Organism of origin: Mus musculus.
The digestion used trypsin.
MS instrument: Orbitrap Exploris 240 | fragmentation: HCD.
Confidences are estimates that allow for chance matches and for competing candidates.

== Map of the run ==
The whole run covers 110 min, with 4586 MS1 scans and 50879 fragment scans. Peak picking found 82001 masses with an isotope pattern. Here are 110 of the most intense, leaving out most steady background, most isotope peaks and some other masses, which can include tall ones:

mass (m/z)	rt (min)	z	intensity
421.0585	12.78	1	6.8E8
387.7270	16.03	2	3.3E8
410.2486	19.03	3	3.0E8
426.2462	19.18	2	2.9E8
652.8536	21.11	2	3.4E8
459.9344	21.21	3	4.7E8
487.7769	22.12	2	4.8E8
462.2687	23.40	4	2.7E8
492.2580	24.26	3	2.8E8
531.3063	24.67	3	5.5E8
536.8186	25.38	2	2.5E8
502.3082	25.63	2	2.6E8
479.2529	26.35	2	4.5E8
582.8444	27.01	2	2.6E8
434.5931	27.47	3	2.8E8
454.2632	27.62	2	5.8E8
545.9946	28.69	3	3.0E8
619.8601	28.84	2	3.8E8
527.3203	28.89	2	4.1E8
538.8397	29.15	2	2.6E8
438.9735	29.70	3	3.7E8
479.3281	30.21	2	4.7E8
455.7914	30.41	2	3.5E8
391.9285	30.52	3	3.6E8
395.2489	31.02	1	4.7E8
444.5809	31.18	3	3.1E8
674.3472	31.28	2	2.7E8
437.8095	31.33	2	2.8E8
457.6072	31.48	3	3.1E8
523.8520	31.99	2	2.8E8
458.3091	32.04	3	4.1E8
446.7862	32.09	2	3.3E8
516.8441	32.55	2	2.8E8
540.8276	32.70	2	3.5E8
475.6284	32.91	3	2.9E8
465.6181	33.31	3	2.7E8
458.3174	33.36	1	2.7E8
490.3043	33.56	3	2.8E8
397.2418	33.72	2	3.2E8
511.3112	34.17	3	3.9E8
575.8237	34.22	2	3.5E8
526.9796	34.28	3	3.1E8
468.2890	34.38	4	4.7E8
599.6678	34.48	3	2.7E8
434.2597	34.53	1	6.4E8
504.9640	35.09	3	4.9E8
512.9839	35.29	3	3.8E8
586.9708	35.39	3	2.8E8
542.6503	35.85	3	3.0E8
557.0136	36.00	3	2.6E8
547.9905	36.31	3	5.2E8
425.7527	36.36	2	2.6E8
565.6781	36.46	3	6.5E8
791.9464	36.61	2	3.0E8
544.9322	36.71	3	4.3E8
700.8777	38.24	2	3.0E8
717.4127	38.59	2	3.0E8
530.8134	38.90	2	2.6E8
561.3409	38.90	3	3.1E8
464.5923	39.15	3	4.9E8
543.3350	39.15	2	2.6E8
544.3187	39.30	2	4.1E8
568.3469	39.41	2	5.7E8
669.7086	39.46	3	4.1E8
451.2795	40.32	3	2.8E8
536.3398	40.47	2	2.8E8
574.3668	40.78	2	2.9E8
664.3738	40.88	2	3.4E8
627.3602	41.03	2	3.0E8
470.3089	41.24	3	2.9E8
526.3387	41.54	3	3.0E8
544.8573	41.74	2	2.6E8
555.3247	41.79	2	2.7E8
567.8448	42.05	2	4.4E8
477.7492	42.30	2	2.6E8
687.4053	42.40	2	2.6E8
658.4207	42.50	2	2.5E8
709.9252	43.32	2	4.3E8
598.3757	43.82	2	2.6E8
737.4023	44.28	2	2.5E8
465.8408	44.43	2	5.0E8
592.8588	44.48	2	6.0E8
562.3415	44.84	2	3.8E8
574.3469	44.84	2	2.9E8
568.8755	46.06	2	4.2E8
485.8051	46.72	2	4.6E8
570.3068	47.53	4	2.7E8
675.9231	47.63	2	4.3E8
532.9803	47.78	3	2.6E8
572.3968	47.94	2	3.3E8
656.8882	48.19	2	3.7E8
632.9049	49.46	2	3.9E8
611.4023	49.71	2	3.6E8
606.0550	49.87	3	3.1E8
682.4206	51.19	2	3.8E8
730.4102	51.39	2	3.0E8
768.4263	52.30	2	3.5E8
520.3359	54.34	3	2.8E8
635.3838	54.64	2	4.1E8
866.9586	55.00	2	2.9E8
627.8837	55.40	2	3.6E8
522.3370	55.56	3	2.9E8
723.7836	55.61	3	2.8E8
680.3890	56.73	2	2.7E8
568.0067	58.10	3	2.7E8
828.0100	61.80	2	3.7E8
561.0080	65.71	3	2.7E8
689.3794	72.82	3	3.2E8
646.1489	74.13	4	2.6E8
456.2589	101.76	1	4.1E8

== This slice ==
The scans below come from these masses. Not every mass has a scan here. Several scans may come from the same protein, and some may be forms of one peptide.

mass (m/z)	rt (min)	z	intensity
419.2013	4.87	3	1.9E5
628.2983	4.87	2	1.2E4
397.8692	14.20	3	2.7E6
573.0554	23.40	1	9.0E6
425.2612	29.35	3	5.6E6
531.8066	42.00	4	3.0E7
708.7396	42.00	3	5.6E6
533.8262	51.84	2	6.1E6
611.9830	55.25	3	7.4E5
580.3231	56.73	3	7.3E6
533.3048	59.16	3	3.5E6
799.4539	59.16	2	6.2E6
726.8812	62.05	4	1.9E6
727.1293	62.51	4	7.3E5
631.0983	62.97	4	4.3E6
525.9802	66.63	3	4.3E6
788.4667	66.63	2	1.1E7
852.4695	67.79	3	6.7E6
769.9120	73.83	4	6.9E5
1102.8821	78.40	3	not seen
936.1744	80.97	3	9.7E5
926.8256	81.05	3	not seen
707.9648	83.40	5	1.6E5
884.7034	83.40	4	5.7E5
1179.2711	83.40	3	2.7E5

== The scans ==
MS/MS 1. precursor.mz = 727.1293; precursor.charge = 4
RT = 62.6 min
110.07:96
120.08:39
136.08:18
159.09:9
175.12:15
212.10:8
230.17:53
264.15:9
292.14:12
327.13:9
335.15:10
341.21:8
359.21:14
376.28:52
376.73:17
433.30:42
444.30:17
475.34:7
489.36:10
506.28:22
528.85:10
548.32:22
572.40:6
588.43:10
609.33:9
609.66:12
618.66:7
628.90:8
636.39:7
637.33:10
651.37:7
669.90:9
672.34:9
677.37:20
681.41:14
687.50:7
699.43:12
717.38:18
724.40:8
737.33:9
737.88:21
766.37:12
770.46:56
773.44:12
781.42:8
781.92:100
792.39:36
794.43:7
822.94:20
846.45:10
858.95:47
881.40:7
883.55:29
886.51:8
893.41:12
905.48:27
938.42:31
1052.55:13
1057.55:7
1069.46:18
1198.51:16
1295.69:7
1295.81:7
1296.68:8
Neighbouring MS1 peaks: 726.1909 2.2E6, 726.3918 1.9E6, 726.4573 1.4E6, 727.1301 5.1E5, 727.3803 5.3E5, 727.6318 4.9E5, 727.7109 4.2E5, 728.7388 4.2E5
Fragment matches: 376.28 is y1 +K[+229.1629] | 433.30 is y2 +G | 548.32 is y3 +N[+0.9840] | 677.37 is y4 +E | 792.39 is y5 +D | 905.48 is y6 +L | 1052.55 is y7 +F | 672.34 is y10^2 +PGH | 359.21 is b1 +[+229.1629]-E | 506.28 is b2 +F | 717.38 is b4 +PN | 724.40 is b8^2 | 781.92 is b9^2 +D | 858.95 is b11^2 +PG | 618.66 is b12^3 +H | 1057.55 is b14^2 +FL | 212.10 is int(PN) | 292.14 is int(PGH) | 846.45 is int(PEK[+229.1629]FD) | 110.07 is immonium H | 120.08 is immonium F | 230.17 is whole tag
Suggested sequence: [+229.1629]-EFPNPEK[+229.1629]FDPGHFLDEN[+0.9840]GK[+229.1629]
Confidence: 99%
Source protein: Cytochrome P450 2C50 (Cyp2c50, Q91X77) (or a close relative)

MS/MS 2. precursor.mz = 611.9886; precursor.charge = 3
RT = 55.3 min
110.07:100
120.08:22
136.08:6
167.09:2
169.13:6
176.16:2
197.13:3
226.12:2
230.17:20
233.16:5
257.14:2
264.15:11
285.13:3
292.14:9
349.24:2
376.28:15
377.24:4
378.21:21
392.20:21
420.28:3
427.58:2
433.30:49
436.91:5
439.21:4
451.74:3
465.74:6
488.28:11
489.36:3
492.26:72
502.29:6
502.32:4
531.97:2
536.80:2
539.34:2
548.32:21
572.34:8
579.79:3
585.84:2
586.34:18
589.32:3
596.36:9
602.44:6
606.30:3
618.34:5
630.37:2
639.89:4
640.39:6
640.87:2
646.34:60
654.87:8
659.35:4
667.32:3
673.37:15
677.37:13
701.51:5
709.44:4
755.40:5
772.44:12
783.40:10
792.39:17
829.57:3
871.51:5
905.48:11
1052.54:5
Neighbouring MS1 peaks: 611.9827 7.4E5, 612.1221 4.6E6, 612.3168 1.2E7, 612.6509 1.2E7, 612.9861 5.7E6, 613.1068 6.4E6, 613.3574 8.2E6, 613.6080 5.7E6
Fragment matches: 376.28 is y1 +K[+229.1629] | 433.30 is y2 +G | 377.24 is b1 +[+229.1629]-F | 492.26 is b2 +D | 589.32 is b3 +P | 646.34 is b4 +G | 783.40 is b5 +H | 392.20 is b5^2 | 465.74 is b6^2 +F | 579.79 is b8^2 +LD | 659.35 is y4-NH3 | 349.24 is a1 | 618.34 is a4 | 755.40 is a5 | 257.14 is int(HF-CO) | 285.13 is int(HF) | 292.14 is int(PGH) | 439.21 is int(PGHF) | 667.32 is int(PGHFLD) | 110.07 is immonium H | 120.08 is immonium F | 230.17 is whole tag
Suggested sequence: [+229.1629]-FDPGHFLDENGK[+229.1629]
Confidence: 99%
Source protein: Cytochrome P450 2C50 (Cyp2c50, Q91X77) (or a close relative)
Likely co-fragmented peptide: [+229.1629]-LQSDVVVPVPQSHQVLIK[+229.1629] [z=4] - 489.36 is y2 | 602.44 is y3 | 673.37 is b4 | 701.51 is y4 | 772.44 is b5 | 829.57 is y5 | 871.51 is b6

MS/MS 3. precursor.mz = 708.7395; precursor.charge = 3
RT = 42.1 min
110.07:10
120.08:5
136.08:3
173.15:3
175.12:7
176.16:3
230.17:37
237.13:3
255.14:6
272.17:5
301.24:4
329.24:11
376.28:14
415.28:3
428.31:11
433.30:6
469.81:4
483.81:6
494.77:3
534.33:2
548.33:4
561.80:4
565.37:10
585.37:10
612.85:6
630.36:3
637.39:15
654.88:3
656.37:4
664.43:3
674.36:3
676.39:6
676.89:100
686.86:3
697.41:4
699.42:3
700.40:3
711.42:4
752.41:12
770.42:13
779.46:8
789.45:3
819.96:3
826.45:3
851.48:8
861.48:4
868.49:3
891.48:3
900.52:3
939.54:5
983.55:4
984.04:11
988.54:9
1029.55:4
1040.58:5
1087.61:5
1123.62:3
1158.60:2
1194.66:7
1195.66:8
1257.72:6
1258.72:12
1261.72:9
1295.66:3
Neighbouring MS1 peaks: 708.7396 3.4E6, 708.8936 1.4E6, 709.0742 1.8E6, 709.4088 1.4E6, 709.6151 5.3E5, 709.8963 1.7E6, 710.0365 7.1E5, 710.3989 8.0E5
Fragment matches: 175.12 is y1 +R | 272.17 is y2 +P | 585.37 is y5 +VTI | 700.40 is y6 +D | 900.52 is y8 +SL | 1029.55 is y9 +E | 1158.60 is y10 +E | 1295.66 is y11 +H | 891.48 is y13^2 +K[+229.1629]E | 415.28 is b3^2 +[+229.1629]-IK[+229.1629]E | 483.81 is b4^2 +H | 548.33 is b5^2 +E | 612.85 is b6^2 +E | 656.37 is b7^2 +S | 770.42 is b9^2 +LD | 819.96 is b10^2 +V | 255.14 is y2-NH3 | 861.48 is b11-H2O^2 | 110.07 is immonium H | 230.17 is whole tag
Suggested sequence: [+229.1629]-IK[+229.1629]EHEESLDVTIPR
Confidence: 99%
Source protein: Cytochrome P450 2C50 (Cyp2c50, Q91X77) (or a close relative)

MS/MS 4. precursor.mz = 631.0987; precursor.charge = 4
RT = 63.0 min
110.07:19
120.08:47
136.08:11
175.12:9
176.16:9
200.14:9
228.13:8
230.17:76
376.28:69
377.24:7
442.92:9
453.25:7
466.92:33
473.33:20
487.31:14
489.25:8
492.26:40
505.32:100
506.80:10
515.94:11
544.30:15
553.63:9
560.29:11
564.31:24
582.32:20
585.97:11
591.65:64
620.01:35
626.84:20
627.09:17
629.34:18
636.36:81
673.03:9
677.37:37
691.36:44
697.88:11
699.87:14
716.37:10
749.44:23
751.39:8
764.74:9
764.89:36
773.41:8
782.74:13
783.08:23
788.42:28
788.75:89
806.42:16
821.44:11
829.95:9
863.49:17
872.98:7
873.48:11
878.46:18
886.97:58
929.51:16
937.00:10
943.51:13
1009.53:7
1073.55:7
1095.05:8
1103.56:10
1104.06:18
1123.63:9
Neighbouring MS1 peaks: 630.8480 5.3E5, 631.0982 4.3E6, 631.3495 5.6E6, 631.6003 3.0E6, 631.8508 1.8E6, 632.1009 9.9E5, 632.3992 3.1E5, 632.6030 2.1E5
Fragment matches: 376.28 is y1 +K[+229.1629] | 505.32 is y2 +E | 636.36 is y3 +M | 749.44 is y4 +L | 863.49 is y5 +N | 1123.63 is y7 +FL | 697.88 is y9^2 +RD | 677.37 is y12^3 +YK[+229.1629]D | 377.24 is b1 +[+229.1629]-F | 492.26 is b2 +D | 506.80 is b4^2 +YK[+229.1629] | 564.31 is b5^2 +D | 699.87 is b7^2 +RD | 466.92 is b7^3 | 773.41 is b8^2 +F | 515.94 is b8^3 | 829.95 is b9^2 +L | 553.63 is b9^3 | 886.97 is b10^2 +N | 591.65 is b10^3 | 943.51 is b11^2 +L | 629.34 is b11^3 | 673.03 is b12^3 +M | 1073.55 is b13^2 +E | 487.31 is y2-H2O | 691.36 is b7-NH3^2 | 764.89 is b8-NH3^2 | 821.44 is b9-NH3^2 | 878.46 is b10-NH3^2 | 626.84 is precursor-NH3^4 | 200.14 is int(LN-CO) | 228.13 is int(LN) | 120.08 is immonium F | 136.08 is immonium Y | 230.17 is whole tag | 627.09 is precursor-NH3^4+i
Suggested sequence: [+229.1629]-FDYK[+229.1629]DRDFLNLMEK[+229.1629]
Confidence: 99%
Source protein: Cytochrome P450 2C50 (Cyp2c50, Q91X77) (or a close relative)

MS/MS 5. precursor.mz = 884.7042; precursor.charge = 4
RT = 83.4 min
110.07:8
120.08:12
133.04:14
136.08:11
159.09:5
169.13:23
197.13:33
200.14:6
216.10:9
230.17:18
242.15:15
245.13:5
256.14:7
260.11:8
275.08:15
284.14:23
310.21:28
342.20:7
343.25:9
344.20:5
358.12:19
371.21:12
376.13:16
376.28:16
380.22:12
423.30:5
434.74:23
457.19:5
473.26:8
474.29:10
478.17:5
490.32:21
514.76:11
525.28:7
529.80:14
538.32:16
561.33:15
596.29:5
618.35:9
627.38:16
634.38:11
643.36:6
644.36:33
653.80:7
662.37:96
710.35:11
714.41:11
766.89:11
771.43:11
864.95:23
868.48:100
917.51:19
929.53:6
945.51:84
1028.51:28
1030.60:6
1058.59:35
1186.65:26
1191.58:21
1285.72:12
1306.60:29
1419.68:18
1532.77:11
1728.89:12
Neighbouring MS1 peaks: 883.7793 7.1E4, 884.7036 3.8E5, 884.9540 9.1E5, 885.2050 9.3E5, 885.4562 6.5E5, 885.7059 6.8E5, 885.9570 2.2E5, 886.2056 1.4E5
Fragment matches: 376.28 is y1 +K[+229.1629] | 490.32 is y2 +N | 627.38 is y3 +H | 714.41 is y4 +S | 771.43 is y5 +G | 868.48 is y6 +P | 434.74 is y6^2 | 1028.51 is y7 +C[+57.0215] | 514.76 is y7^2 | 1191.58 is y8 +Y | 596.29 is y8^2 | 1306.60 is y9 +D | 653.80 is y9^2 | 1419.68 is y10 +L | 710.35 is y10^2 | 1532.77 is y11 +L | 766.89 is y11^2 | 1728.89 is y13 +PV | 864.95 is y13^2 | 343.25 is b1 +[+229.1629]-I | 474.29 is b2 +M | 561.33 is b3 +S | 662.37 is b4 +T | 945.51 is b6 +PW | 1058.59 is b7 +L | 1186.65 is b8 +Q | 1285.72 is b9 +V | 644.36 is b4-H2O | 634.38 is a4 | 917.51 is a6 | 1030.60 is a7 | 169.13 is int(PV-CO) | 197.13 is int(PV) | 216.10 is int(NT) | 242.15 is int(LQ) | 245.13 is int(FP) | 256.14 is int(PW-CO) | 260.11 is int(VC[+57.0215]) | 275.08 is int(C[+57.0215]N) | 284.14 is int(PW) | 310.21 is int(PVL) | 342.20 is int(LLD) | 344.20 is int(FPV) | 358.12 is int(C[+57.0215]NT-H2O) | 376.13 is int(C[+57.0215]NT) | 423.30 is int(PVLL) | 478.17 is int(YC[+57.0215]PG) | 525.28 is int(PWLQ) | 538.32 is int(PVLLD) | 110.07 is immonium H | 120.08 is immonium F | 133.04 is immonium C(cam) | 136.08 is immonium Y | 159.09 is immonium W | 230.17 is whole tag
Suggested sequence: [+229.1629]-IMSTPWLQVC[+57.0215]NTFPVLLDYC[+57.0215]PGSHNK[+229.1629]
Confidence: 99%
Source protein: Cytochrome P450 2C50 (Cyp2c50, Q91X77)

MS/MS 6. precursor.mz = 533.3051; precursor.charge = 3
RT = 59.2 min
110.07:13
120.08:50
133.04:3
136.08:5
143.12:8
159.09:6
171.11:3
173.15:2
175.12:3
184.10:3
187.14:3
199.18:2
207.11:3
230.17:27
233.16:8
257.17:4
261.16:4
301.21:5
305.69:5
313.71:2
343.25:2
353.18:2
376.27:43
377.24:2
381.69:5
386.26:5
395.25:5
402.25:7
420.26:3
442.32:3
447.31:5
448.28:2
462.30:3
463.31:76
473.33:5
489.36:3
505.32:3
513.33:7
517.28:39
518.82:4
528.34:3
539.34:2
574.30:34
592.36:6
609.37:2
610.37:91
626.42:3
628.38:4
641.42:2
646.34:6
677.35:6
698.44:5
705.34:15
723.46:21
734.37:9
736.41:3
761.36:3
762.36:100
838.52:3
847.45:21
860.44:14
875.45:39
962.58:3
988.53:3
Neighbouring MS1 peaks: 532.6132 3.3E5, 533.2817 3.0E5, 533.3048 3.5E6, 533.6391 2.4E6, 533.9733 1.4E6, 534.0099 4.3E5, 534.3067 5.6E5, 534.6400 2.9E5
Fragment matches: 376.27 is y1 +K[+229.1629] | 463.31 is y2 +S | 610.37 is y3 +F | 305.69 is y3^2 | 723.46 is y4 +I | 301.21 is b1 +[+229.1629]-A | 402.25 is b2 +T | 517.28 is b3 +N[+0.9840] | 574.30 is b4 +G | 705.34 is b5 +M | 762.36 is b6 +G | 875.45 is b7 +I | 988.53 is b8 +I | 592.36 is y3-H2O | 677.35 is a5 | 734.37 is a6 | 847.45 is a7 | 143.12 is int(GI-CO) | 171.11 is int(GI) | 233.16 is int(IF-CO) | 261.16 is int(IF) | 120.08 is immonium F | 230.17 is whole tag
Suggested sequence: [+229.1629]-ATN[+0.9840]GMGIIFSK[+229.1629]
Confidence: 99%
Source protein: Cytochrome P450 2C50 (Cyp2c50, Q91X77)

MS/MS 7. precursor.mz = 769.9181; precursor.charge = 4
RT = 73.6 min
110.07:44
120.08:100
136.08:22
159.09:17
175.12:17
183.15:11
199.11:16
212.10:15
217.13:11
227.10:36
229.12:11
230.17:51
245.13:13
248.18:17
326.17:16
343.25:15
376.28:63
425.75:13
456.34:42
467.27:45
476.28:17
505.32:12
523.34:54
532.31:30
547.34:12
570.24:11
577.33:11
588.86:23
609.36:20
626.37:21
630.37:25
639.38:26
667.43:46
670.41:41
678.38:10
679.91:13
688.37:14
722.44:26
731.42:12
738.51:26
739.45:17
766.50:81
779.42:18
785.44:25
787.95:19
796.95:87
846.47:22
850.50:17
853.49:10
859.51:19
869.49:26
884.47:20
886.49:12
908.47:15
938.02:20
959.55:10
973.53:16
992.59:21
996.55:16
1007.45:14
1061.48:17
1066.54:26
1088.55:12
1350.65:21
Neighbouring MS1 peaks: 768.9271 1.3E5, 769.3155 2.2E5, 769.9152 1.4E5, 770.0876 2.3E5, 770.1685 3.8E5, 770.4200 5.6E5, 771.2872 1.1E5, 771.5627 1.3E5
Fragment matches: 175.12 is y1 +R | 577.33 is y5 | 678.38 is y6 +T | 779.42 is y7 +T | 908.47 is y8 +E | 1066.54 is y10 +GT | 532.31 is b7^2 | 588.86 is b8^2 +I | 639.38 is b9^2 +T | 796.95 is b12^2 +VTD | 853.49 is b13^2 +L | 630.37 is b9-H2O^2 | 679.91 is b10-H2O^2 | 110.07 is immonium H | 120.08 is immonium F | 230.17 is whole tag
Suggested sequence: [+229.1629]-NRLEHLAITVTDLFSAGTETTSTTLR
Confidence: 90%
Source protein: Cytochrome P450 2C50 (Cyp2c50, Q91X77) (or a close relative)

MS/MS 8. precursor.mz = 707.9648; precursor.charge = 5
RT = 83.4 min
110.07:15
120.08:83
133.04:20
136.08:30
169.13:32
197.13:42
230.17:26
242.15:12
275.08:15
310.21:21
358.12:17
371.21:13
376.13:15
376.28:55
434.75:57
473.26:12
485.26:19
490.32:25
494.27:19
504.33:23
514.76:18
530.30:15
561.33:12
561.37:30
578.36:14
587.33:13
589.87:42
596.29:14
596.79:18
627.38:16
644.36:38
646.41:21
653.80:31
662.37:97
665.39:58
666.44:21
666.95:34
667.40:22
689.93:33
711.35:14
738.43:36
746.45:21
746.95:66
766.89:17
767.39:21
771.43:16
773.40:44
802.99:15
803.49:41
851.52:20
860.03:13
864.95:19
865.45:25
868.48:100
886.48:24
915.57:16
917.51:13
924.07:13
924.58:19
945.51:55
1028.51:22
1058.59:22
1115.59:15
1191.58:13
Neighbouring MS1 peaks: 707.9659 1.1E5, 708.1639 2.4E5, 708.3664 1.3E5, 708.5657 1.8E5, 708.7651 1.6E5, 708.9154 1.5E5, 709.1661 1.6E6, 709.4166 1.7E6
The same neutral mass as scan 5, in a different charge state and at about the same time. Recurring here: scan 5's y6^2, y7, y7^2, y8, y8^2, y9^2, y11^2 and y13^2.
Fragment matches: 376.28 is y1 +K[+229.1629] | 490.32 is y2 +N | 627.38 is y3 +H | 771.43 is y5 +GS | 868.48 is y6 +P | 434.75 is y6^2 | 1028.51 is y7 +C[+57.0215] | 514.76 is y7^2 | 1191.58 is y8 +Y | 596.29 is y8^2 | 653.80 is y9^2 +D | 766.89 is y11^2 +LL | 864.95 is y13^2 +PV | 561.33 is b3 +[+229.1629]-IMS | 662.37 is b4 +T | 945.51 is b6 +PW | 1058.59 is b7 +L | 644.36 is b4-H2O | 917.51 is a6 | 169.13 is int(PV-CO) | 197.13 is int(PV) | 242.15 is int(LQ) | 275.08 is int(C[+57.0215]N) | 310.21 is int(PVL) | 358.12 is int(C[+57.0215]NT-H2O) | 376.13 is int(C[+57.0215]NT) | 110.07 is immonium H | 120.08 is immonium F | 133.04 is immonium C(cam) | 136.08 is immonium Y | 230.17 is whole tag | 596.79 is y8^2+i | 767.39 is y11^2+i | 865.45 is y13^2+i
Suggested sequence: [+229.1629]-IMSTPWLQVC[+57.0215]NTFPVLLDYC[+57.0215]PGSHNK[+229.1629]
Confidence: 99%
Source protein: Cytochrome P450 2C50 (Cyp2c50, Q91X77)

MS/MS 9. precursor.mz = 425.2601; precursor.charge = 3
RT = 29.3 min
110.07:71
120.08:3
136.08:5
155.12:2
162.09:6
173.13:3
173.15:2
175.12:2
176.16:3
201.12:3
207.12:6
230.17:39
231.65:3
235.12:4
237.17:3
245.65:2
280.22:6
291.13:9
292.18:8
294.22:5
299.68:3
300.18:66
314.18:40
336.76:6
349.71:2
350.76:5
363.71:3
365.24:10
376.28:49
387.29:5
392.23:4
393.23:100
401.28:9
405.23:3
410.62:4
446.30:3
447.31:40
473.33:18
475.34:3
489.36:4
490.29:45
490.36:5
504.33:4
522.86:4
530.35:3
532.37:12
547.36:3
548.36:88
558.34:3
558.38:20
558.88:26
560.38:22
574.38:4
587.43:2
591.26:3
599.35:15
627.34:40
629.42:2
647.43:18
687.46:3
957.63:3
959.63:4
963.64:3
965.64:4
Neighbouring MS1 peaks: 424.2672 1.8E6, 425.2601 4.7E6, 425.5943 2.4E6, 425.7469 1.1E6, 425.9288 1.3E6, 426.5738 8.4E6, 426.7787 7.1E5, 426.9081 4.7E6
Fragment matches: 376.28 is y1 +K[+229.1629] | 447.31 is y2 +A | 548.36 is y3 +T | 647.43 is y4 +V | 393.23 is b1 +[+229.1629]-Y | 490.29 is b2 +P | 627.34 is b3 +H | 314.18 is b3^2 | 363.71 is b4^2 +V | 530.35 is y3-H2O | 629.42 is y4-H2O | 405.23 is b5-H2O^2 | 365.24 is a1 | 599.35 is a3 | 173.13 is int(VT-CO) | 201.12 is int(VT) | 207.12 is int(PH-CO) | 235.12 is int(PH) | 110.07 is immonium H | 136.08 is immonium Y | 230.17 is whole tag
Suggested sequence: [+229.1629]-YPHVTAK[+229.1629]
Confidence: 99%
Source protein: Cytochrome P450 2C50 (Cyp2c50, Q91X77) (or a close relative)

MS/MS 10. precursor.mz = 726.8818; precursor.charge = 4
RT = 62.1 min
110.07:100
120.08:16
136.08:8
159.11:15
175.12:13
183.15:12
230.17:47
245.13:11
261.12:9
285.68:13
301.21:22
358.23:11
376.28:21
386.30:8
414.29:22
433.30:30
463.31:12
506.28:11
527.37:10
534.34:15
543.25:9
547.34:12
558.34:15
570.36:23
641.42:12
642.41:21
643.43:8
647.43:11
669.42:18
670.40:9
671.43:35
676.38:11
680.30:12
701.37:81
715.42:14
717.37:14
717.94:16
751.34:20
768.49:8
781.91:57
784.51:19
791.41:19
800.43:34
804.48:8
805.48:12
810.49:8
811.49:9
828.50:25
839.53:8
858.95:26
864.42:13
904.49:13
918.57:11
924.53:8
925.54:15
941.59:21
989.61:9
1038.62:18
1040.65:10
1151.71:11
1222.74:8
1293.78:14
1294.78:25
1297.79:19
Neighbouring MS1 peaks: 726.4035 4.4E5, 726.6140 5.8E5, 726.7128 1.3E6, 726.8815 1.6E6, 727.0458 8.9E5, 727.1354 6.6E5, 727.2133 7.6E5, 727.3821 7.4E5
Relative to scan 1, the neutral mass is about 0.99 Da lighter. The peaks in common include that scan's b2, b9^2, b11^2, y1 and y2. Moved by the same mass: that scan's y3 to 547.34, y4 to 676.38, y5 to 791.41, y6 to 904.49.
Fragment matches: 376.28 is y1 +K[+229.1629] | 433.30 is y2 +G | 547.34 is y3 +N | 676.38 is y4 +E | 791.41 is y5 +D | 904.49 is y6 +L | 506.28 is b2 +[+229.1629]-EF | 781.91 is b9^2 | 858.95 is b11^2 +PG | 110.07 is immonium H | 120.08 is immonium F | 230.17 is whole tag
Suggested sequence: [+229.1629]-EFPNPEK[+229.1629]FDPGHFLDENGK[+229.1629]
Confidence: 99%
Source protein: Cytochrome P450 2C50 (Cyp2c50, Q91X77) (or a close relative)
Likely co-fragmented peptide: [+229.1629]-AILNYIASK[+229.1629] [z=2] - 414.29 is b2 | 463.31 is y2 | 527.37 is b3 | 534.34 is y3 | 641.42 is b4 | 647.43 is y4 | 804.48 is b5 | 810.49 is y5 | 924.53 is y6

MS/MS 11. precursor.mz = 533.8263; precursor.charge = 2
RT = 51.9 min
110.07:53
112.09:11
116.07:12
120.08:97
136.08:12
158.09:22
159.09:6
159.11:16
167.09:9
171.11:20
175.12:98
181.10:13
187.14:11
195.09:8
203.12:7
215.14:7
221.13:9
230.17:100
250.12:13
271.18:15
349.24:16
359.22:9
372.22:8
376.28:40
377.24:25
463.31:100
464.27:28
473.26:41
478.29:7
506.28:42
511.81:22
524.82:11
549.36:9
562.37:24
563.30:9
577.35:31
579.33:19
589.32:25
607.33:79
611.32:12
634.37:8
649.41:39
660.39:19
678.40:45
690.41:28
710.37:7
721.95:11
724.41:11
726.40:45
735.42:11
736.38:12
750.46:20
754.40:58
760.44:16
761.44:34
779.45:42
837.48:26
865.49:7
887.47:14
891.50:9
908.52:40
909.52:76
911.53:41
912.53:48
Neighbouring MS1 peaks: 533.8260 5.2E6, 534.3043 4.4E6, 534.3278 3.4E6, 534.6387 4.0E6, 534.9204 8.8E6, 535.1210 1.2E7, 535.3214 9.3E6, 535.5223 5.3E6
Fragment matches: 175.12 is y1 +R | 690.41 is y6 | 377.24 is b1 +[+229.1629]-F | 464.27 is b2 +S | 577.35 is b3 +I | 678.40 is b4 +T | 779.45 is b5 +T | 158.09 is y1-NH3 | 271.18 is y2-NH3 | 372.22 is y3-NH3 | 660.39 is b4-H2O | 761.44 is b5-H2O | 349.24 is a1 | 549.36 is a3 | 524.82 is precursor-H2O^2 | 112.09 is immonium R-NH3 | 120.08 is immonium F | 230.17 is whole tag
Suggested sequence: [+229.1629]-FSITTLR
Confidence: 50%
Next best: [+229.1629]-FSLTTLR (50%)
The I/L forms fit the peaks equally well.
Source protein: Cytochrome P450 2C50 (Cyp2c50, Q91X77) (or a close relative)

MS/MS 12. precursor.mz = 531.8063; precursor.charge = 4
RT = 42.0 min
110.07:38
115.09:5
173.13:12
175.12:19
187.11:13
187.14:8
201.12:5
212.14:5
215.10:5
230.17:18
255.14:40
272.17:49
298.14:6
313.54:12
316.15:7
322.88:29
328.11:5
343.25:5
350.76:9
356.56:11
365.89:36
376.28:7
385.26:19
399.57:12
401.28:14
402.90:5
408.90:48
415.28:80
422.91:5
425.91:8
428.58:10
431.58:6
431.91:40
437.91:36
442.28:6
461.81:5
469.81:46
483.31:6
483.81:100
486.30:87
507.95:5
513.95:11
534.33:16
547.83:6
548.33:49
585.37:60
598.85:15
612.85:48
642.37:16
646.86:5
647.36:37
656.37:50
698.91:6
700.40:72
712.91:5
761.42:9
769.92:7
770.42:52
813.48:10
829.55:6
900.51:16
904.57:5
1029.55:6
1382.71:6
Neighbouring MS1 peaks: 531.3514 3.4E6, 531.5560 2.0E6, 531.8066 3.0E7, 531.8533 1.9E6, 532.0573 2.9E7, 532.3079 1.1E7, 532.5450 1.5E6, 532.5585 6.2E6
Same neutral mass as scan 3, in a different charge state and at about the same time. The peaks in common include scan 3's b7^2, b9^2, y1, y2, y5, y6, y8 and y9.
Fragment matches: 175.12 is y1 +R | 272.17 is y2 +P | 385.26 is y3 +I | 486.30 is y4 +T | 585.37 is y5 +V | 700.40 is y6 +D | 813.48 is y7 +L | 900.51 is y8 +S | 1029.55 is y9 +E | 343.25 is b1 +[+229.1629]-I | 350.76 is b2^2 +K[+229.1629] | 829.55 is b3 +E | 415.28 is b3^2 | 483.81 is b4^2 +H | 322.88 is b4^3 | 548.33 is b5^2 +E | 365.89 is b5^3 | 612.85 is b6^2 +E | 408.90 is b6^3 | 656.37 is b7^2 +S | 437.91 is b7^3 | 712.91 is b8^2 +L | 770.42 is b9^2 +D | 513.95 is b9^3 | 255.14 is y2-NH3 | 647.36 is b7-H2O^2 | 761.42 is b9-H2O^2 | 173.13 is int(SL-CO) | 187.11 is int(DV-CO) | 201.12 is int(SL) | 215.10 is int(DV) | 298.14 is int(SLD-H2O) | 316.15 is int(SLD) | 110.07 is immonium H | 230.17 is whole tag
Suggested sequence: [+229.1629]-IK[+229.1629]EHEESLDVTIPR
Confidence: 99%
Source protein: Cytochrome P450 2C50 (Cyp2c50, Q91X77) (or a close relative)

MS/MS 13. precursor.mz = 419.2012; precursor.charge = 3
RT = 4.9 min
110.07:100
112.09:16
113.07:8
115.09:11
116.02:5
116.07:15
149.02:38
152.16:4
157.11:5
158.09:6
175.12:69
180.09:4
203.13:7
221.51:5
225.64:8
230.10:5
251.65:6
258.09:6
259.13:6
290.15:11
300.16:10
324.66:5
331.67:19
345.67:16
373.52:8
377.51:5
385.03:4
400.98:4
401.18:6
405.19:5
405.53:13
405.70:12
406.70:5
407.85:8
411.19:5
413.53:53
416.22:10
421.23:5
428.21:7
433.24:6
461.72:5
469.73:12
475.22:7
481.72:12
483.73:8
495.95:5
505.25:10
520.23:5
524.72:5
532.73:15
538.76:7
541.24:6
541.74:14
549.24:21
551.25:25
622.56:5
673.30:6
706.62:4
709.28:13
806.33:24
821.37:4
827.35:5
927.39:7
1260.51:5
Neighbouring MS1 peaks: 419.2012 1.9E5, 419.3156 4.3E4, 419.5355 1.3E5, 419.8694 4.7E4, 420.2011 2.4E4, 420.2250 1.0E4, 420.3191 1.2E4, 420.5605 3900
Fragment matches: 175.12 is y1 +R | 290.15 is y2 +D | 549.24 is y4 +MQ | 709.28 is y5 +C[+57.0215] | 806.33 is y6 +P | 481.72 is y7^2 +R | 373.52 is y8^3 +R | 225.64 is b3^2 +HRR | 483.73 is b7^2 | 541.24 is b8^2 +D | 157.11 is y1-H2O | 158.09 is y1-NH3 | 401.18 is y3-NH3 | 551.25 is y8-NH3^2 | 433.24 is b3-NH3 | 345.67 is b5-NH3^2 | 821.37 is b6-NH3 | 411.19 is b6-NH3^2 | 475.22 is b7-NH3^2 | 532.73 is b8-NH3^2 | 413.53 is precursor-NH3^3 | 230.10 is int(PC[+57.0215]-CO) | 258.09 is int(PC[+57.0215]) | 110.07 is immonium H | 112.09 is immonium R-NH3
Suggested sequence: HRRPC[+57.0215]MQDR
Confidence: 99%
Source protein: Cytochrome P450 2C50 (Cyp2c50, Q91X77) (or a close relative)

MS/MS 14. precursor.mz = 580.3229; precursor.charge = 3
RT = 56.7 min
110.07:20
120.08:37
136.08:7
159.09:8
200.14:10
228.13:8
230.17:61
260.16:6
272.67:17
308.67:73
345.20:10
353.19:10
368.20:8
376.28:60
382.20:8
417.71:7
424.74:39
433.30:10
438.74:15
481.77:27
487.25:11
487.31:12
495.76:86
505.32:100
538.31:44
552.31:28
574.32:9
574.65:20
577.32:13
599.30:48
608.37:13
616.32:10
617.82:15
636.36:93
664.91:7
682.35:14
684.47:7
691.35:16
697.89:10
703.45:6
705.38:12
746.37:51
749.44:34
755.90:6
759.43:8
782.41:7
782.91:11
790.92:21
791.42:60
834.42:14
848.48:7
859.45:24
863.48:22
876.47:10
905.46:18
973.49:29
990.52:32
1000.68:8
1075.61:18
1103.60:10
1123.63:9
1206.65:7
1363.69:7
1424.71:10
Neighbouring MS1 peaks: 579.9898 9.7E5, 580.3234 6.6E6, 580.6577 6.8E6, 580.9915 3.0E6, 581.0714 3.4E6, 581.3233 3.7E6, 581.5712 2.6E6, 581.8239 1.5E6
Against scan 4, this peptide measures about 782.42 Da lighter. Shared peaks include that scan's y1, y2, y3, y4, y5, y7 and y9^2. Moved by the same mass, divided by the ion's charge: that scan's b7^2 to 308.67 (b3^2 here), b8^2 to 382.20 (b4^2 here), b9^2 to 438.74 (b5^2 here), b10^2 to 495.76 (b6^2 here), b11^2 to 552.31 (b7^2 here).
Fragment matches: 376.28 is y1 +K[+229.1629] | 505.32 is y2 +E | 636.36 is y3 +M | 749.44 is y4 +L | 863.48 is y5 +N | 1123.63 is y7 +FL | 697.89 is y9^2 +RD | 345.20 is b1 +[+229.1629]-D | 616.32 is b3 +RD | 308.67 is b3^2 | 382.20 is b4^2 +F | 876.47 is b5 +L | 438.74 is b5^2 | 990.52 is b6 +N | 495.76 is b6^2 | 1103.60 is b7 +L | 552.31 is b7^2 | 617.82 is b8^2 +M | 1363.69 is b9 +E | 682.35 is b9^2 | 487.31 is y2-H2O | 599.30 is b3-NH3 | 746.37 is b4-NH3 | 859.45 is b5-NH3 | 973.49 is b6-NH3 | 487.25 is b6-NH3^2 | 848.48 is a5 | 1075.61 is a7 | 574.32 is precursor-H2O^3 | 574.65 is precursor-NH3^3 | 200.14 is int(LN-CO) | 228.13 is int(LN) | 120.08 is immonium F | 230.17 is whole tag
Suggested sequence: [+229.1629]-DRDFLNLMEK[+229.1629]
Confidence: 99%
Source protein: Cytochrome P450 2C50 (Cyp2c50, Q91X77) (or a close relative)

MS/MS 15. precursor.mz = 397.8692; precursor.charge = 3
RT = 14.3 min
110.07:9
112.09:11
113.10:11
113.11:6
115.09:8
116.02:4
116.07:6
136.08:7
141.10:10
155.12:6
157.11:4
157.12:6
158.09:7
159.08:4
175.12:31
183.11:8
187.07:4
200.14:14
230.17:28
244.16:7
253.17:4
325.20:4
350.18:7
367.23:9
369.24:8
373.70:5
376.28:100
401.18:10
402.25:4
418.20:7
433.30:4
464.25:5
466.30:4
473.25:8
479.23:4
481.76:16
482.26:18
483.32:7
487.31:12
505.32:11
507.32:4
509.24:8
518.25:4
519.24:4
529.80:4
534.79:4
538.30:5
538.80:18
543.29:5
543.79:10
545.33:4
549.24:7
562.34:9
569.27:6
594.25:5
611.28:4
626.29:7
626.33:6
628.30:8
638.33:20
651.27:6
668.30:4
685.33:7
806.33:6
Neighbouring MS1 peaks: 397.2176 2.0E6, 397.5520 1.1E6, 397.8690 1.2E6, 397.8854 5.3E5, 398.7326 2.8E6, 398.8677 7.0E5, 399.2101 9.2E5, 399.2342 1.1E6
Against scan 13, this peptide measures about 64.00 Da lighter. Shared peaks include that scan's y1, y4 and y6. Shifted by that mass, divided by the ion's charge: scan 13's b8^2 to 509.24 (b6^2 here).
Fragment matches: 175.12 is y1 +R | 418.20 is y3 +QD | 549.24 is y4 +M | 806.33 is y6 +PC[+57.0215] | 483.32 is b2 +[+229.1629]-RP | 509.24 is b6^2 | 157.11 is y1-H2O | 158.09 is y1-NH3 | 401.18 is y3-NH3 | 466.30 is b2-NH3 | 626.33 is b3-NH3 | 112.09 is immonium R-NH3 | 230.17 is whole tag
Suggested sequence: [+229.1629]-RPC[+57.0215]MQDR
Confidence: 99%
Source protein: Cytochrome P450 2C50 (Cyp2c50, Q91X77) (or a close relative)

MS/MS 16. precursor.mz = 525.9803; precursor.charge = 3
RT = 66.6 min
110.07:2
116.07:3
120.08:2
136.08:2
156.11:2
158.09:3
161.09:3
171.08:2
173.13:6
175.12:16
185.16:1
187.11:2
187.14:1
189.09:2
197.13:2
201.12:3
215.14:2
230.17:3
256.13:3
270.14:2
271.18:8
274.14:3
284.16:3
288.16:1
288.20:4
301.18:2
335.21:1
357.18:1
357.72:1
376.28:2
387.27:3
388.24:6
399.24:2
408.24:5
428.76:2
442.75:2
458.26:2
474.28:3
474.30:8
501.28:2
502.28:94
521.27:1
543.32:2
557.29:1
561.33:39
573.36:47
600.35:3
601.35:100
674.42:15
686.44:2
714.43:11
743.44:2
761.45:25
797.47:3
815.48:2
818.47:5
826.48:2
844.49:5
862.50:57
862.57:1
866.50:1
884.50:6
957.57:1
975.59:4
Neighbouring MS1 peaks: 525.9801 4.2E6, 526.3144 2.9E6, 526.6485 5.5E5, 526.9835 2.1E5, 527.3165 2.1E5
Fragment matches: 175.12 is y1 +R | 288.20 is y2 +L | 387.27 is y3 +V | 474.30 is y4 +S | 561.33 is y5 +S | 674.42 is y6 +L | 761.45 is y7 +S | 862.50 is y8 +T | 975.59 is y9 +I | 388.24 is b2 +[+229.1629]-GT | 502.28 is b3 +N | 601.35 is b4 +V | 714.43 is b5 +I | 815.48 is b6 +T | 158.09 is y1-NH3 | 271.18 is y2-NH3 | 543.32 is y5-H2O | 743.44 is y7-H2O | 844.49 is y8-H2O | 957.57 is y9-H2O | 797.47 is b6-H2O | 884.50 is b7-H2O | 474.28 is a3 | 573.36 is a4 | 686.44 is a5 | 161.09 is int(TS-CO) | 171.08 is int(TS-H2O) | 173.13 is int(SL-CO) | 187.11 is int(SV) | 187.14 is int(IT-CO) | 189.09 is int(TS) | 197.13 is int(IT-H2O) | 201.12 is int(SL) | 215.14 is int(IT) | 256.13 is int(SSV-H2O) | 270.14 is int(SLS-H2O) | 274.14 is int(SSV) | 288.16 is int(SLS) | 230.17 is whole tag
Suggested sequence: [+229.1629]-GTNVITSLSSVLR
Confidence: 99%
Source protein: Cytochrome P450 2C50 (Cyp2c50, Q91X77)

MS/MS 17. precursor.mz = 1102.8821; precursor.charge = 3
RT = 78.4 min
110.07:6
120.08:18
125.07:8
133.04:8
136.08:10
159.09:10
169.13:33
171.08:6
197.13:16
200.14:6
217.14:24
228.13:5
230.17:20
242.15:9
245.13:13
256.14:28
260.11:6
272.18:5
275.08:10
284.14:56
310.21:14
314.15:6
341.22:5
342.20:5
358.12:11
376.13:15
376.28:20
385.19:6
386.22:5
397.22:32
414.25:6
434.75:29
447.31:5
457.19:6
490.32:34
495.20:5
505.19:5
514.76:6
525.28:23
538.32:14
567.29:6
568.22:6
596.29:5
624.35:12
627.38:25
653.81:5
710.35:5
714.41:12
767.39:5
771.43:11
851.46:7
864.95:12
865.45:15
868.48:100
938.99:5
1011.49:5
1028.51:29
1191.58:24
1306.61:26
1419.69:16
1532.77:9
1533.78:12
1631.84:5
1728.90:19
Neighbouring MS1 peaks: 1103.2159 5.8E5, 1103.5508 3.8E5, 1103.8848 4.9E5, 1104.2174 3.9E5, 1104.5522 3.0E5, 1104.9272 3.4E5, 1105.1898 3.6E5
Compared with scan 8, this peptide measures about 229.16 Da lighter. Shared peaks include that scan's y6, y6^2, y7, y7^2, y8, y8^2, y9^2 and y13^2.
Fragment matches: 376.28 is y1 +K[+229.1629] | 490.32 is y2 +N | 627.38 is y3 +H | 714.41 is y4 +S | 771.43 is y5 +G | 386.22 is y5^2 | 868.48 is y6 +P | 434.75 is y6^2 | 1028.51 is y7 +C[+57.0215] | 514.76 is y7^2 | 1191.58 is y8 +Y | 596.29 is y8^2 | 1306.61 is y9 +D | 653.81 is y9^2 | 1419.69 is y10 +L | 710.35 is y10^2 | 1532.77 is y11 +L | 1631.84 is y12 +V | 1728.90 is y13 +P | 864.95 is y13^2 | 245.13 is b2 +IM | 851.46 is y6-NH3 | 1011.49 is y7-NH3 | 314.15 is b3-H2O | 217.14 is a2 | 169.13 is int(PV-CO) | 197.13 is int(PV) | 200.14 is int(QV-CO) | 228.13 is int(QV) | 242.15 is int(LQ) | 256.14 is int(PW-CO) | 260.11 is int(VC[+57.0215]) | 275.08 is int(C[+57.0215]N) | 284.14 is int(PW) | 310.21 is int(PVL) | 341.22 is int(LQV) | 342.20 is int(LLD) | 358.12 is int(C[+57.0215]NT-H2O) | 376.13 is int(C[+57.0215]NT) | 385.19 is int(TPW) | 397.22 is int(PWL) | 525.28 is int(PWLQ) | 538.32 is int(PVLLD) | 624.35 is int(PWLQV) | 110.07 is immonium H | 120.08 is immonium F | 133.04 is immonium C(cam) | 136.08 is immonium Y | 159.09 is immonium W | 230.17 is whole tag | 865.45 is y13^2+i | 1533.78 is y11+i
Suggested sequence: IMSTPWLQVC[+57.0215]NTFPVLLDYC[+57.0215]PGSHNK[+229.1629]
Confidence: 99%
Source protein: Cytochrome P450 2C50 (Cyp2c50, Q91X77)

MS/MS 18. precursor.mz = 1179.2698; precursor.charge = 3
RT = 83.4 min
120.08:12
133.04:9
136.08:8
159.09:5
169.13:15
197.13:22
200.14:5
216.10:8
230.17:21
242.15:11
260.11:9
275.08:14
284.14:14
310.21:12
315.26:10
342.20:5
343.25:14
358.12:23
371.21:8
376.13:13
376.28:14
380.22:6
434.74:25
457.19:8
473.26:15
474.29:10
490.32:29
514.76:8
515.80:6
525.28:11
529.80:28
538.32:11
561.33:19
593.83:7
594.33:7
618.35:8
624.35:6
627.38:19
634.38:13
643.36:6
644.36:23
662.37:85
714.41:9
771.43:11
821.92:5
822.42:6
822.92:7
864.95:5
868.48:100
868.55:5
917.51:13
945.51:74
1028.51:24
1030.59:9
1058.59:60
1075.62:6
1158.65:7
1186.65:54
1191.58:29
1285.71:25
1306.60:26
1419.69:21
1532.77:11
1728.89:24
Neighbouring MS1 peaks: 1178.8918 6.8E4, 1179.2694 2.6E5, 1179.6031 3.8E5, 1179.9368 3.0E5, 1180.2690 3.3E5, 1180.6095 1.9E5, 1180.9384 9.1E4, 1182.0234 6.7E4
Same neutral mass as scan 8, in a different charge state and at about the same time. The peaks in common include scan 8's y3, y5, y6, y6^2, y7, y7^2, y8 and y13^2.
Fragment matches: 376.28 is y1 +K[+229.1629] | 490.32 is y2 +N | 627.38 is y3 +H | 714.41 is y4 +S | 771.43 is y5 +G | 868.48 is y6 +P | 434.74 is y6^2 | 1028.51 is y7 +C[+57.0215] | 514.76 is y7^2 | 1191.58 is y8 +Y | 1306.60 is y9 +D | 1419.69 is y10 +L | 1532.77 is y11 +L | 1728.89 is y13 +PV | 864.95 is y13^2 | 343.25 is b1 +[+229.1629]-I | 474.29 is b2 +M | 561.33 is b3 +S | 662.37 is b4 +T | 945.51 is b6 +PW | 1058.59 is b7 +L | 1186.65 is b8 +Q | 1285.71 is b9 +V | 644.36 is b4-H2O | 315.26 is a1 | 634.38 is a4 | 917.51 is a6 | 1030.59 is a7 | 1158.65 is a8 | 169.13 is int(PV-CO) | 197.13 is int(PV) | 216.10 is int(NT) | 242.15 is int(LQ) | 260.11 is int(VC[+57.0215]) | 275.08 is int(C[+57.0215]N) | 284.14 is int(PW) | 310.21 is int(PVL) | 342.20 is int(LLD) | 358.12 is int(C[+57.0215]NT-H2O) | 376.13 is int(C[+57.0215]NT) | 525.28 is int(PWLQ) | 538.32 is int(PVLLD) | 624.35 is int(PWLQV) | 120.08 is immonium F | 133.04 is immonium C(cam) | 136.08 is immonium Y | 159.09 is immonium W | 230.17 is whole tag
Suggested sequence: [+229.1629]-IMSTPWLQVC[+57.0215]NTFPVLLDYC[+57.0215]PGSHNK[+229.1629]
Confidence: 99%
Source protein: Cytochrome P450 2C50 (Cyp2c50, Q91X77)

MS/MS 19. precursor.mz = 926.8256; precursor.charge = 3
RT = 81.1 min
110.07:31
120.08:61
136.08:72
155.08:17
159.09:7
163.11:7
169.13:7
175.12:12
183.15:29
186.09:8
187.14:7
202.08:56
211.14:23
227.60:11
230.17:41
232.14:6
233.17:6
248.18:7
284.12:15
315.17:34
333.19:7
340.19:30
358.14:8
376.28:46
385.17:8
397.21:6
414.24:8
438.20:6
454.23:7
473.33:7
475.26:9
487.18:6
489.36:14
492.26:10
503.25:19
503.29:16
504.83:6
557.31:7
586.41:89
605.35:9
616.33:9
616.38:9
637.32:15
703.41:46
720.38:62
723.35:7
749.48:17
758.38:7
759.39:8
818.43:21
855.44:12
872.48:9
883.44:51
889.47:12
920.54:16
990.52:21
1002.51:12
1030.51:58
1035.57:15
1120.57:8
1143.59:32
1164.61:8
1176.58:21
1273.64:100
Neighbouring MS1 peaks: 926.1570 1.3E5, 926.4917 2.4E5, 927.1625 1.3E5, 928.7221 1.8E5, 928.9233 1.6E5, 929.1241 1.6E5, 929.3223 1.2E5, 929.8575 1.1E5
Fragment matches: 376.28 is y1 +K[+229.1629] | 489.36 is y2 +L | 586.41 is y3 +P | 749.48 is y4 +Y | 920.54 is y6 +GN | 1035.57 is y7 +N[+0.9840] | 1164.61 is y8 +E | 492.26 is b2 +[+229.1629]-DF | 605.35 is b3 +I | 720.38 is b4 +D | 883.44 is b5 +Y | 1030.51 is b6 +F | 1143.59 is b7 +L | 855.44 is a5 | 1002.51 is a6 | 183.15 is int(PL-CO) | 186.09 is int(GQ) | 211.14 is int(PL) | 120.08 is immonium F | 136.08 is immonium Y | 230.17 is whole tag
Suggested sequence: [+229.1629]-DFIDYFLINGGQEN[+0.9840]GNYPLK[+229.1629] as its M+2 isotope
Confidence: 85%
Next best: none of these (15%)
Source protein: Cytochrome P450 2C50 (Cyp2c50, Q91X77)

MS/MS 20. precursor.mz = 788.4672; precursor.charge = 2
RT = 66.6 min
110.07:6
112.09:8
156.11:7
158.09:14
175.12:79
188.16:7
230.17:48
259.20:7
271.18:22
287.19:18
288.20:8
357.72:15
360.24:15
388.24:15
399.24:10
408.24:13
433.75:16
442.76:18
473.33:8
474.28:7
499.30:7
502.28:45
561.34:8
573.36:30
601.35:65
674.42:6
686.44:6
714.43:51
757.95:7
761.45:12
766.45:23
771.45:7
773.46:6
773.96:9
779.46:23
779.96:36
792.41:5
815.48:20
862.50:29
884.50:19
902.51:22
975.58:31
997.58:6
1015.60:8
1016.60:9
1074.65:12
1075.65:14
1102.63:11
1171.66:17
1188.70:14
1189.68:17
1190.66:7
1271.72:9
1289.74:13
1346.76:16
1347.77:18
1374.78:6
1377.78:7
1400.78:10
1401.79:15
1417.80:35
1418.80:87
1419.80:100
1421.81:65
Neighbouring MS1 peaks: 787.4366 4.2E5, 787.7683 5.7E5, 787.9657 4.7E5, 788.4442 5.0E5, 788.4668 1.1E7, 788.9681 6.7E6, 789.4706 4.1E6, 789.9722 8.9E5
The same neutral mass as scan 16, in a different charge state and at about the same time. The peaks in common include scan 16's b6, y1, y2, y5, y6, y7, y8 and y9.
Fragment matches: 175.12 is y1 +R | 288.20 is y2 +L | 561.34 is y5 +SSV | 674.42 is y6 +L | 761.45 is y7 +S | 862.50 is y8 +T | 975.58 is y9 +I | 1074.65 is y10 +V | 1188.70 is y11 +N | 1289.74 is y12 +T | 287.19 is b1 +[+229.1629]-G | 388.24 is b2 +T | 502.28 is b3 +N | 601.35 is b4 +V | 714.43 is b5 +I | 815.48 is b6 +T | 902.51 is b7 +S | 1015.60 is b8 +L | 1102.63 is b9 +S | 158.09 is y1-NH3 | 271.18 is y2-NH3 | 884.50 is b7-H2O | 997.58 is b8-H2O | 1171.66 is b10-H2O | 259.20 is a1 | 360.24 is a2 | 474.28 is a3 | 573.36 is a4 | 686.44 is a5 | 779.46 is precursor-H2O^2 | 779.96 is precursor-NH3^2 | 112.09 is immonium R-NH3 | 230.17 is whole tag | 1016.60 is b8+i | 1075.65 is y10+i
Suggested sequence: [+229.1629]-GTNVITSLSSVLR
Confidence: 99%
Source protein: Cytochrome P450 2C50 (Cyp2c50, Q91X77)

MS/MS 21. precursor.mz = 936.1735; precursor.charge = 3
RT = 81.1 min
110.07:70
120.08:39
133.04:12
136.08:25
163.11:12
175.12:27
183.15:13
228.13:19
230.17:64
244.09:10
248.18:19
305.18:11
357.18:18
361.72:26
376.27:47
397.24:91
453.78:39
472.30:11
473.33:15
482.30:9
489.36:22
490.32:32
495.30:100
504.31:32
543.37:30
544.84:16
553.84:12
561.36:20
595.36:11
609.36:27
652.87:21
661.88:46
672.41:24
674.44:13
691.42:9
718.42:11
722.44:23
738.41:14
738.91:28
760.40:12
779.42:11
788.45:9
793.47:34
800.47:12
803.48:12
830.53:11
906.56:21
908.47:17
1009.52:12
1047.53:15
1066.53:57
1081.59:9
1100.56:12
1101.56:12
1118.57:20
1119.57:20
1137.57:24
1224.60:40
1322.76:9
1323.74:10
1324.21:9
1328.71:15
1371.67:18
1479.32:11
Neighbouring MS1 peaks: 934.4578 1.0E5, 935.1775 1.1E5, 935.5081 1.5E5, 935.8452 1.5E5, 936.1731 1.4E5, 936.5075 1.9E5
Relative to scan 7, the neutral mass is about 270.14 Da lighter. Shared peaks include scan 7's y1, y7, y8 and y10. Shifted by that mass, divided by the ion's charge: that scan's b7^2 to 397.24 (b5^2 here), b8^2 to 453.78 (b6^2 here), b9^2 to 504.31 (b7^2 here), b12^2 to 661.88 (b10^2 here), b13^2 to 718.42 (b11^2 here).
Fragment matches: 175.12 is y1 +R | 779.42 is y7 | 908.47 is y8 +E | 1009.52 is y9 +T | 1066.53 is y10 +G | 1137.57 is y11 +A | 1224.60 is y12 +S | 1371.67 is y13 +F | 472.30 is b2 +[+229.1629]-LE | 609.36 is b3 +H | 305.18 is b3^2 | 722.44 is b4 +L | 361.72 is b4^2 | 793.47 is b5 +A | 397.24 is b5^2 | 906.56 is b6 +I | 453.78 is b6^2 | 504.31 is b7^2 +T | 553.84 is b8^2 +V | 1322.76 is b10 +TD | 661.88 is b10^2 | 718.42 is b11^2 +L | 1119.57 is y11-H2O | 495.30 is b7-H2O^2 | 544.84 is b8-H2O^2 | 595.36 is b9-H2O^2 | 652.87 is b10-H2O^2 | 110.07 is immonium H | 120.08 is immonium F | 230.17 is whole tag
Suggested sequence: [+229.1629]-LEHLAITVTDLFSAGTETTSTTLR
Confidence: 99%
Source protein: Cytochrome P450 2C50 (Cyp2c50, Q91X77) (or a close relative)
Likely co-fragmented peptide: [+229.1629]-SLIEQC[+57.0215]SAPLPPSIFMELANK[+229.1629] [z=3] - 376.27 is y1 | 490.32 is y2 | 543.37 is b3 | 561.36 is y3 | 672.41 is b4 | 674.44 is y4 | 800.47 is b5 | 803.48 is y5 | 1047.53 is b7 | 1081.59 is y7 | 1118.57 is b8 | 1328.71 is b10

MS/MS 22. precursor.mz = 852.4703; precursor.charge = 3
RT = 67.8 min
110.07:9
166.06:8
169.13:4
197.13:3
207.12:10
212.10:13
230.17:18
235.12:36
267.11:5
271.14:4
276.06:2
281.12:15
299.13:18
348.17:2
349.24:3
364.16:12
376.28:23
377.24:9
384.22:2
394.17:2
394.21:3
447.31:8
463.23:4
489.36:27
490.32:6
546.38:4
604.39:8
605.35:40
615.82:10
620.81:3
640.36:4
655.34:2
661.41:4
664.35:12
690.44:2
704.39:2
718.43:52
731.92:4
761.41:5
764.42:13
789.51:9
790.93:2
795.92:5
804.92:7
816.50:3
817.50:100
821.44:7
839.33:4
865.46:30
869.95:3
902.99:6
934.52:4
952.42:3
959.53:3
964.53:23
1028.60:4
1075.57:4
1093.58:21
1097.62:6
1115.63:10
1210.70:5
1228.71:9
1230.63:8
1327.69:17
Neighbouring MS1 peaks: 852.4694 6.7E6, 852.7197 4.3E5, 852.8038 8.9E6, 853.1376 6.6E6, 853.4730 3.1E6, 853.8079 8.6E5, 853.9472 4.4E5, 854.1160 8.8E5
Fragment matches: 376.28 is y1 +K[+229.1629] | 489.36 is y2 +I | 604.39 is y3 +D | 764.42 is y4 +C[+57.0215] | 865.46 is y5 +T | 964.53 is y6 +V | 1093.58 is y7 +E | 1230.63 is y8 +H | 615.82 is y8^2 | 1327.69 is y9 +P | 664.35 is y9^2 | 869.95 is y13^2 | 377.24 is b1 +[+229.1629]-F | 490.32 is b2 +I | 605.35 is b3 +D | 718.43 is b4 +L | 817.50 is b5 +V | 1028.60 is b7 +PN | 1115.63 is b8 +S | 1228.71 is b9 +L | 731.92 is b11^2 +PH | 1075.57 is y7-H2O | 655.34 is y9-H2O^2 | 1097.62 is b8-H2O | 1210.70 is b9-H2O | 349.24 is a1 | 690.44 is a4 | 789.51 is a5 | 169.13 is int(VP-CO) | 197.13 is int(VP) | 207.12 is int(PH-CO) | 212.10 is int(PN) | 235.12 is int(PH) | 267.11 is int(HE) | 276.06 is int(C[+57.0215]D) | 281.12 is int(PNS-H2O) | 299.13 is int(PNS) | 364.16 is int(PHE) | 463.23 is int(PHEV) | 110.07 is immonium H | 230.17 is whole tag
Suggested sequence: [+229.1629]-FIDLVPNSLPHEVTC[+57.0215]DIK[+229.1629]
Confidence: 99%
Source protein: Cytochrome P450 2C50 (Cyp2c50, Q91X77)

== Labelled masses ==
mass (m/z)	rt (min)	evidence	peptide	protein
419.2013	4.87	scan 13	HRRPC[+57.0215]MQDR	Cyp2c50 (or a close relative)
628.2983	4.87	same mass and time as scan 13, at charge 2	HRRPC[+57.0215]MQDR	Cyp2c50 (or a close relative)
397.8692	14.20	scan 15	[+229.1629]-RPC[+57.0215]MQDR	Cyp2c50 (or a close relative)
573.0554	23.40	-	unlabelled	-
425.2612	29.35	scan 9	[+229.1629]-YPHVTAK[+229.1629]	Cyp2c50 (or a close relative)
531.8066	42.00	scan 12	[+229.1629]-IK[+229.1629]EHEESLDVTIPR	Cyp2c50 (or a close relative)
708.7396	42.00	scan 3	[+229.1629]-IK[+229.1629]EHEESLDVTIPR	Cyp2c50 (or a close relative)
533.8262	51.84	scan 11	[+229.1629]-FSITTLR (I or L uncertain)	Cyp2c50 (or a close relative)
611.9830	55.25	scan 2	[+229.1629]-FDPGHFLDENGK[+229.1629]	Cyp2c50 (or a close relative)
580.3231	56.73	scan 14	[+229.1629]-DRDFLNLMEK[+229.1629]	Cyp2c50 (or a close relative)
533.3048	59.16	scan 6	[+229.1629]-ATN[+0.9840]GMGIIFSK[+229.1629]	Cyp2c50
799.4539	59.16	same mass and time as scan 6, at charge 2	[+229.1629]-ATN[+0.9840]GMGIIFSK[+229.1629]	Cyp2c50
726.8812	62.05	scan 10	[+229.1629]-EFPNPEK[+229.1629]FDPGHFLDENGK[+229.1629]	Cyp2c50 (or a close relative)
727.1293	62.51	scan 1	[+229.1629]-EFPNPEK[+229.1629]FDPGHFLDEN[+0.9840]GK[+229.1629]	Cyp2c50 (or a close relative)
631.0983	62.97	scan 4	[+229.1629]-FDYK[+229.1629]DRDFLNLMEK[+229.1629]	Cyp2c50 (or a close relative)
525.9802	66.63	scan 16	[+229.1629]-GTNVITSLSSVLR	Cyp2c50
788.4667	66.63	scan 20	[+229.1629]-GTNVITSLSSVLR	Cyp2c50
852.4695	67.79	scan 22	[+229.1629]-FIDLVPNSLPHEVTC[+57.0215]DIK[+229.1629]	Cyp2c50
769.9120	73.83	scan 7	[+229.1629]-NRLEHLAITVTDLFSAGTETTSTTLR	Cyp2c50 (or a close relative)
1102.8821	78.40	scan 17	IMSTPWLQVC[+57.0215]NTFPVLLDYC[+57.0215]PGSHNK[+229.1629]	Cyp2c50
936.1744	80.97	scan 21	[+229.1629]-LEHLAITVTDLFSAGTETTSTTLR	Cyp2c50 (or a close relative)
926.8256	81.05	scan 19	[+229.1629]-DFIDYFLINGGQEN[+0.9840]GNYPLK[+229.1629] as its M+2 isotope	Cyp2c50
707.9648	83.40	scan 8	[+229.1629]-IMSTPWLQVC[+57.0215]NTFPVLLDYC[+57.0215]PGSHNK[+229.1629]	Cyp2c50
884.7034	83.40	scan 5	[+229.1629]-IMSTPWLQVC[+57.0215]NTFPVLLDYC[+57.0215]PGSHNK[+229.1629]	Cyp2c50
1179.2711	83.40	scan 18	[+229.1629]-IMSTPWLQVC[+57.0215]NTFPVLLDYC[+57.0215]PGSHNK[+229.1629]	Cyp2c50

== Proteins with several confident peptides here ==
- Scans 1, 2, 3, 4, 5, 6, 7, 8, 9, 10, 11, 12, 13, 14, 15, 16, 17, 18, 19, 20, 21 and 22: 16 peptides of Cytochrome P450 2C50 (Cyp2c50, Q91X77). These scans cover residues 106-116, 126-132, 187-200, 207-232, 248-307, 316-322, 334-342, 358-375, 384-396 and 400-418 of its 490 residues. 11 of the peptides could also come from a close relative.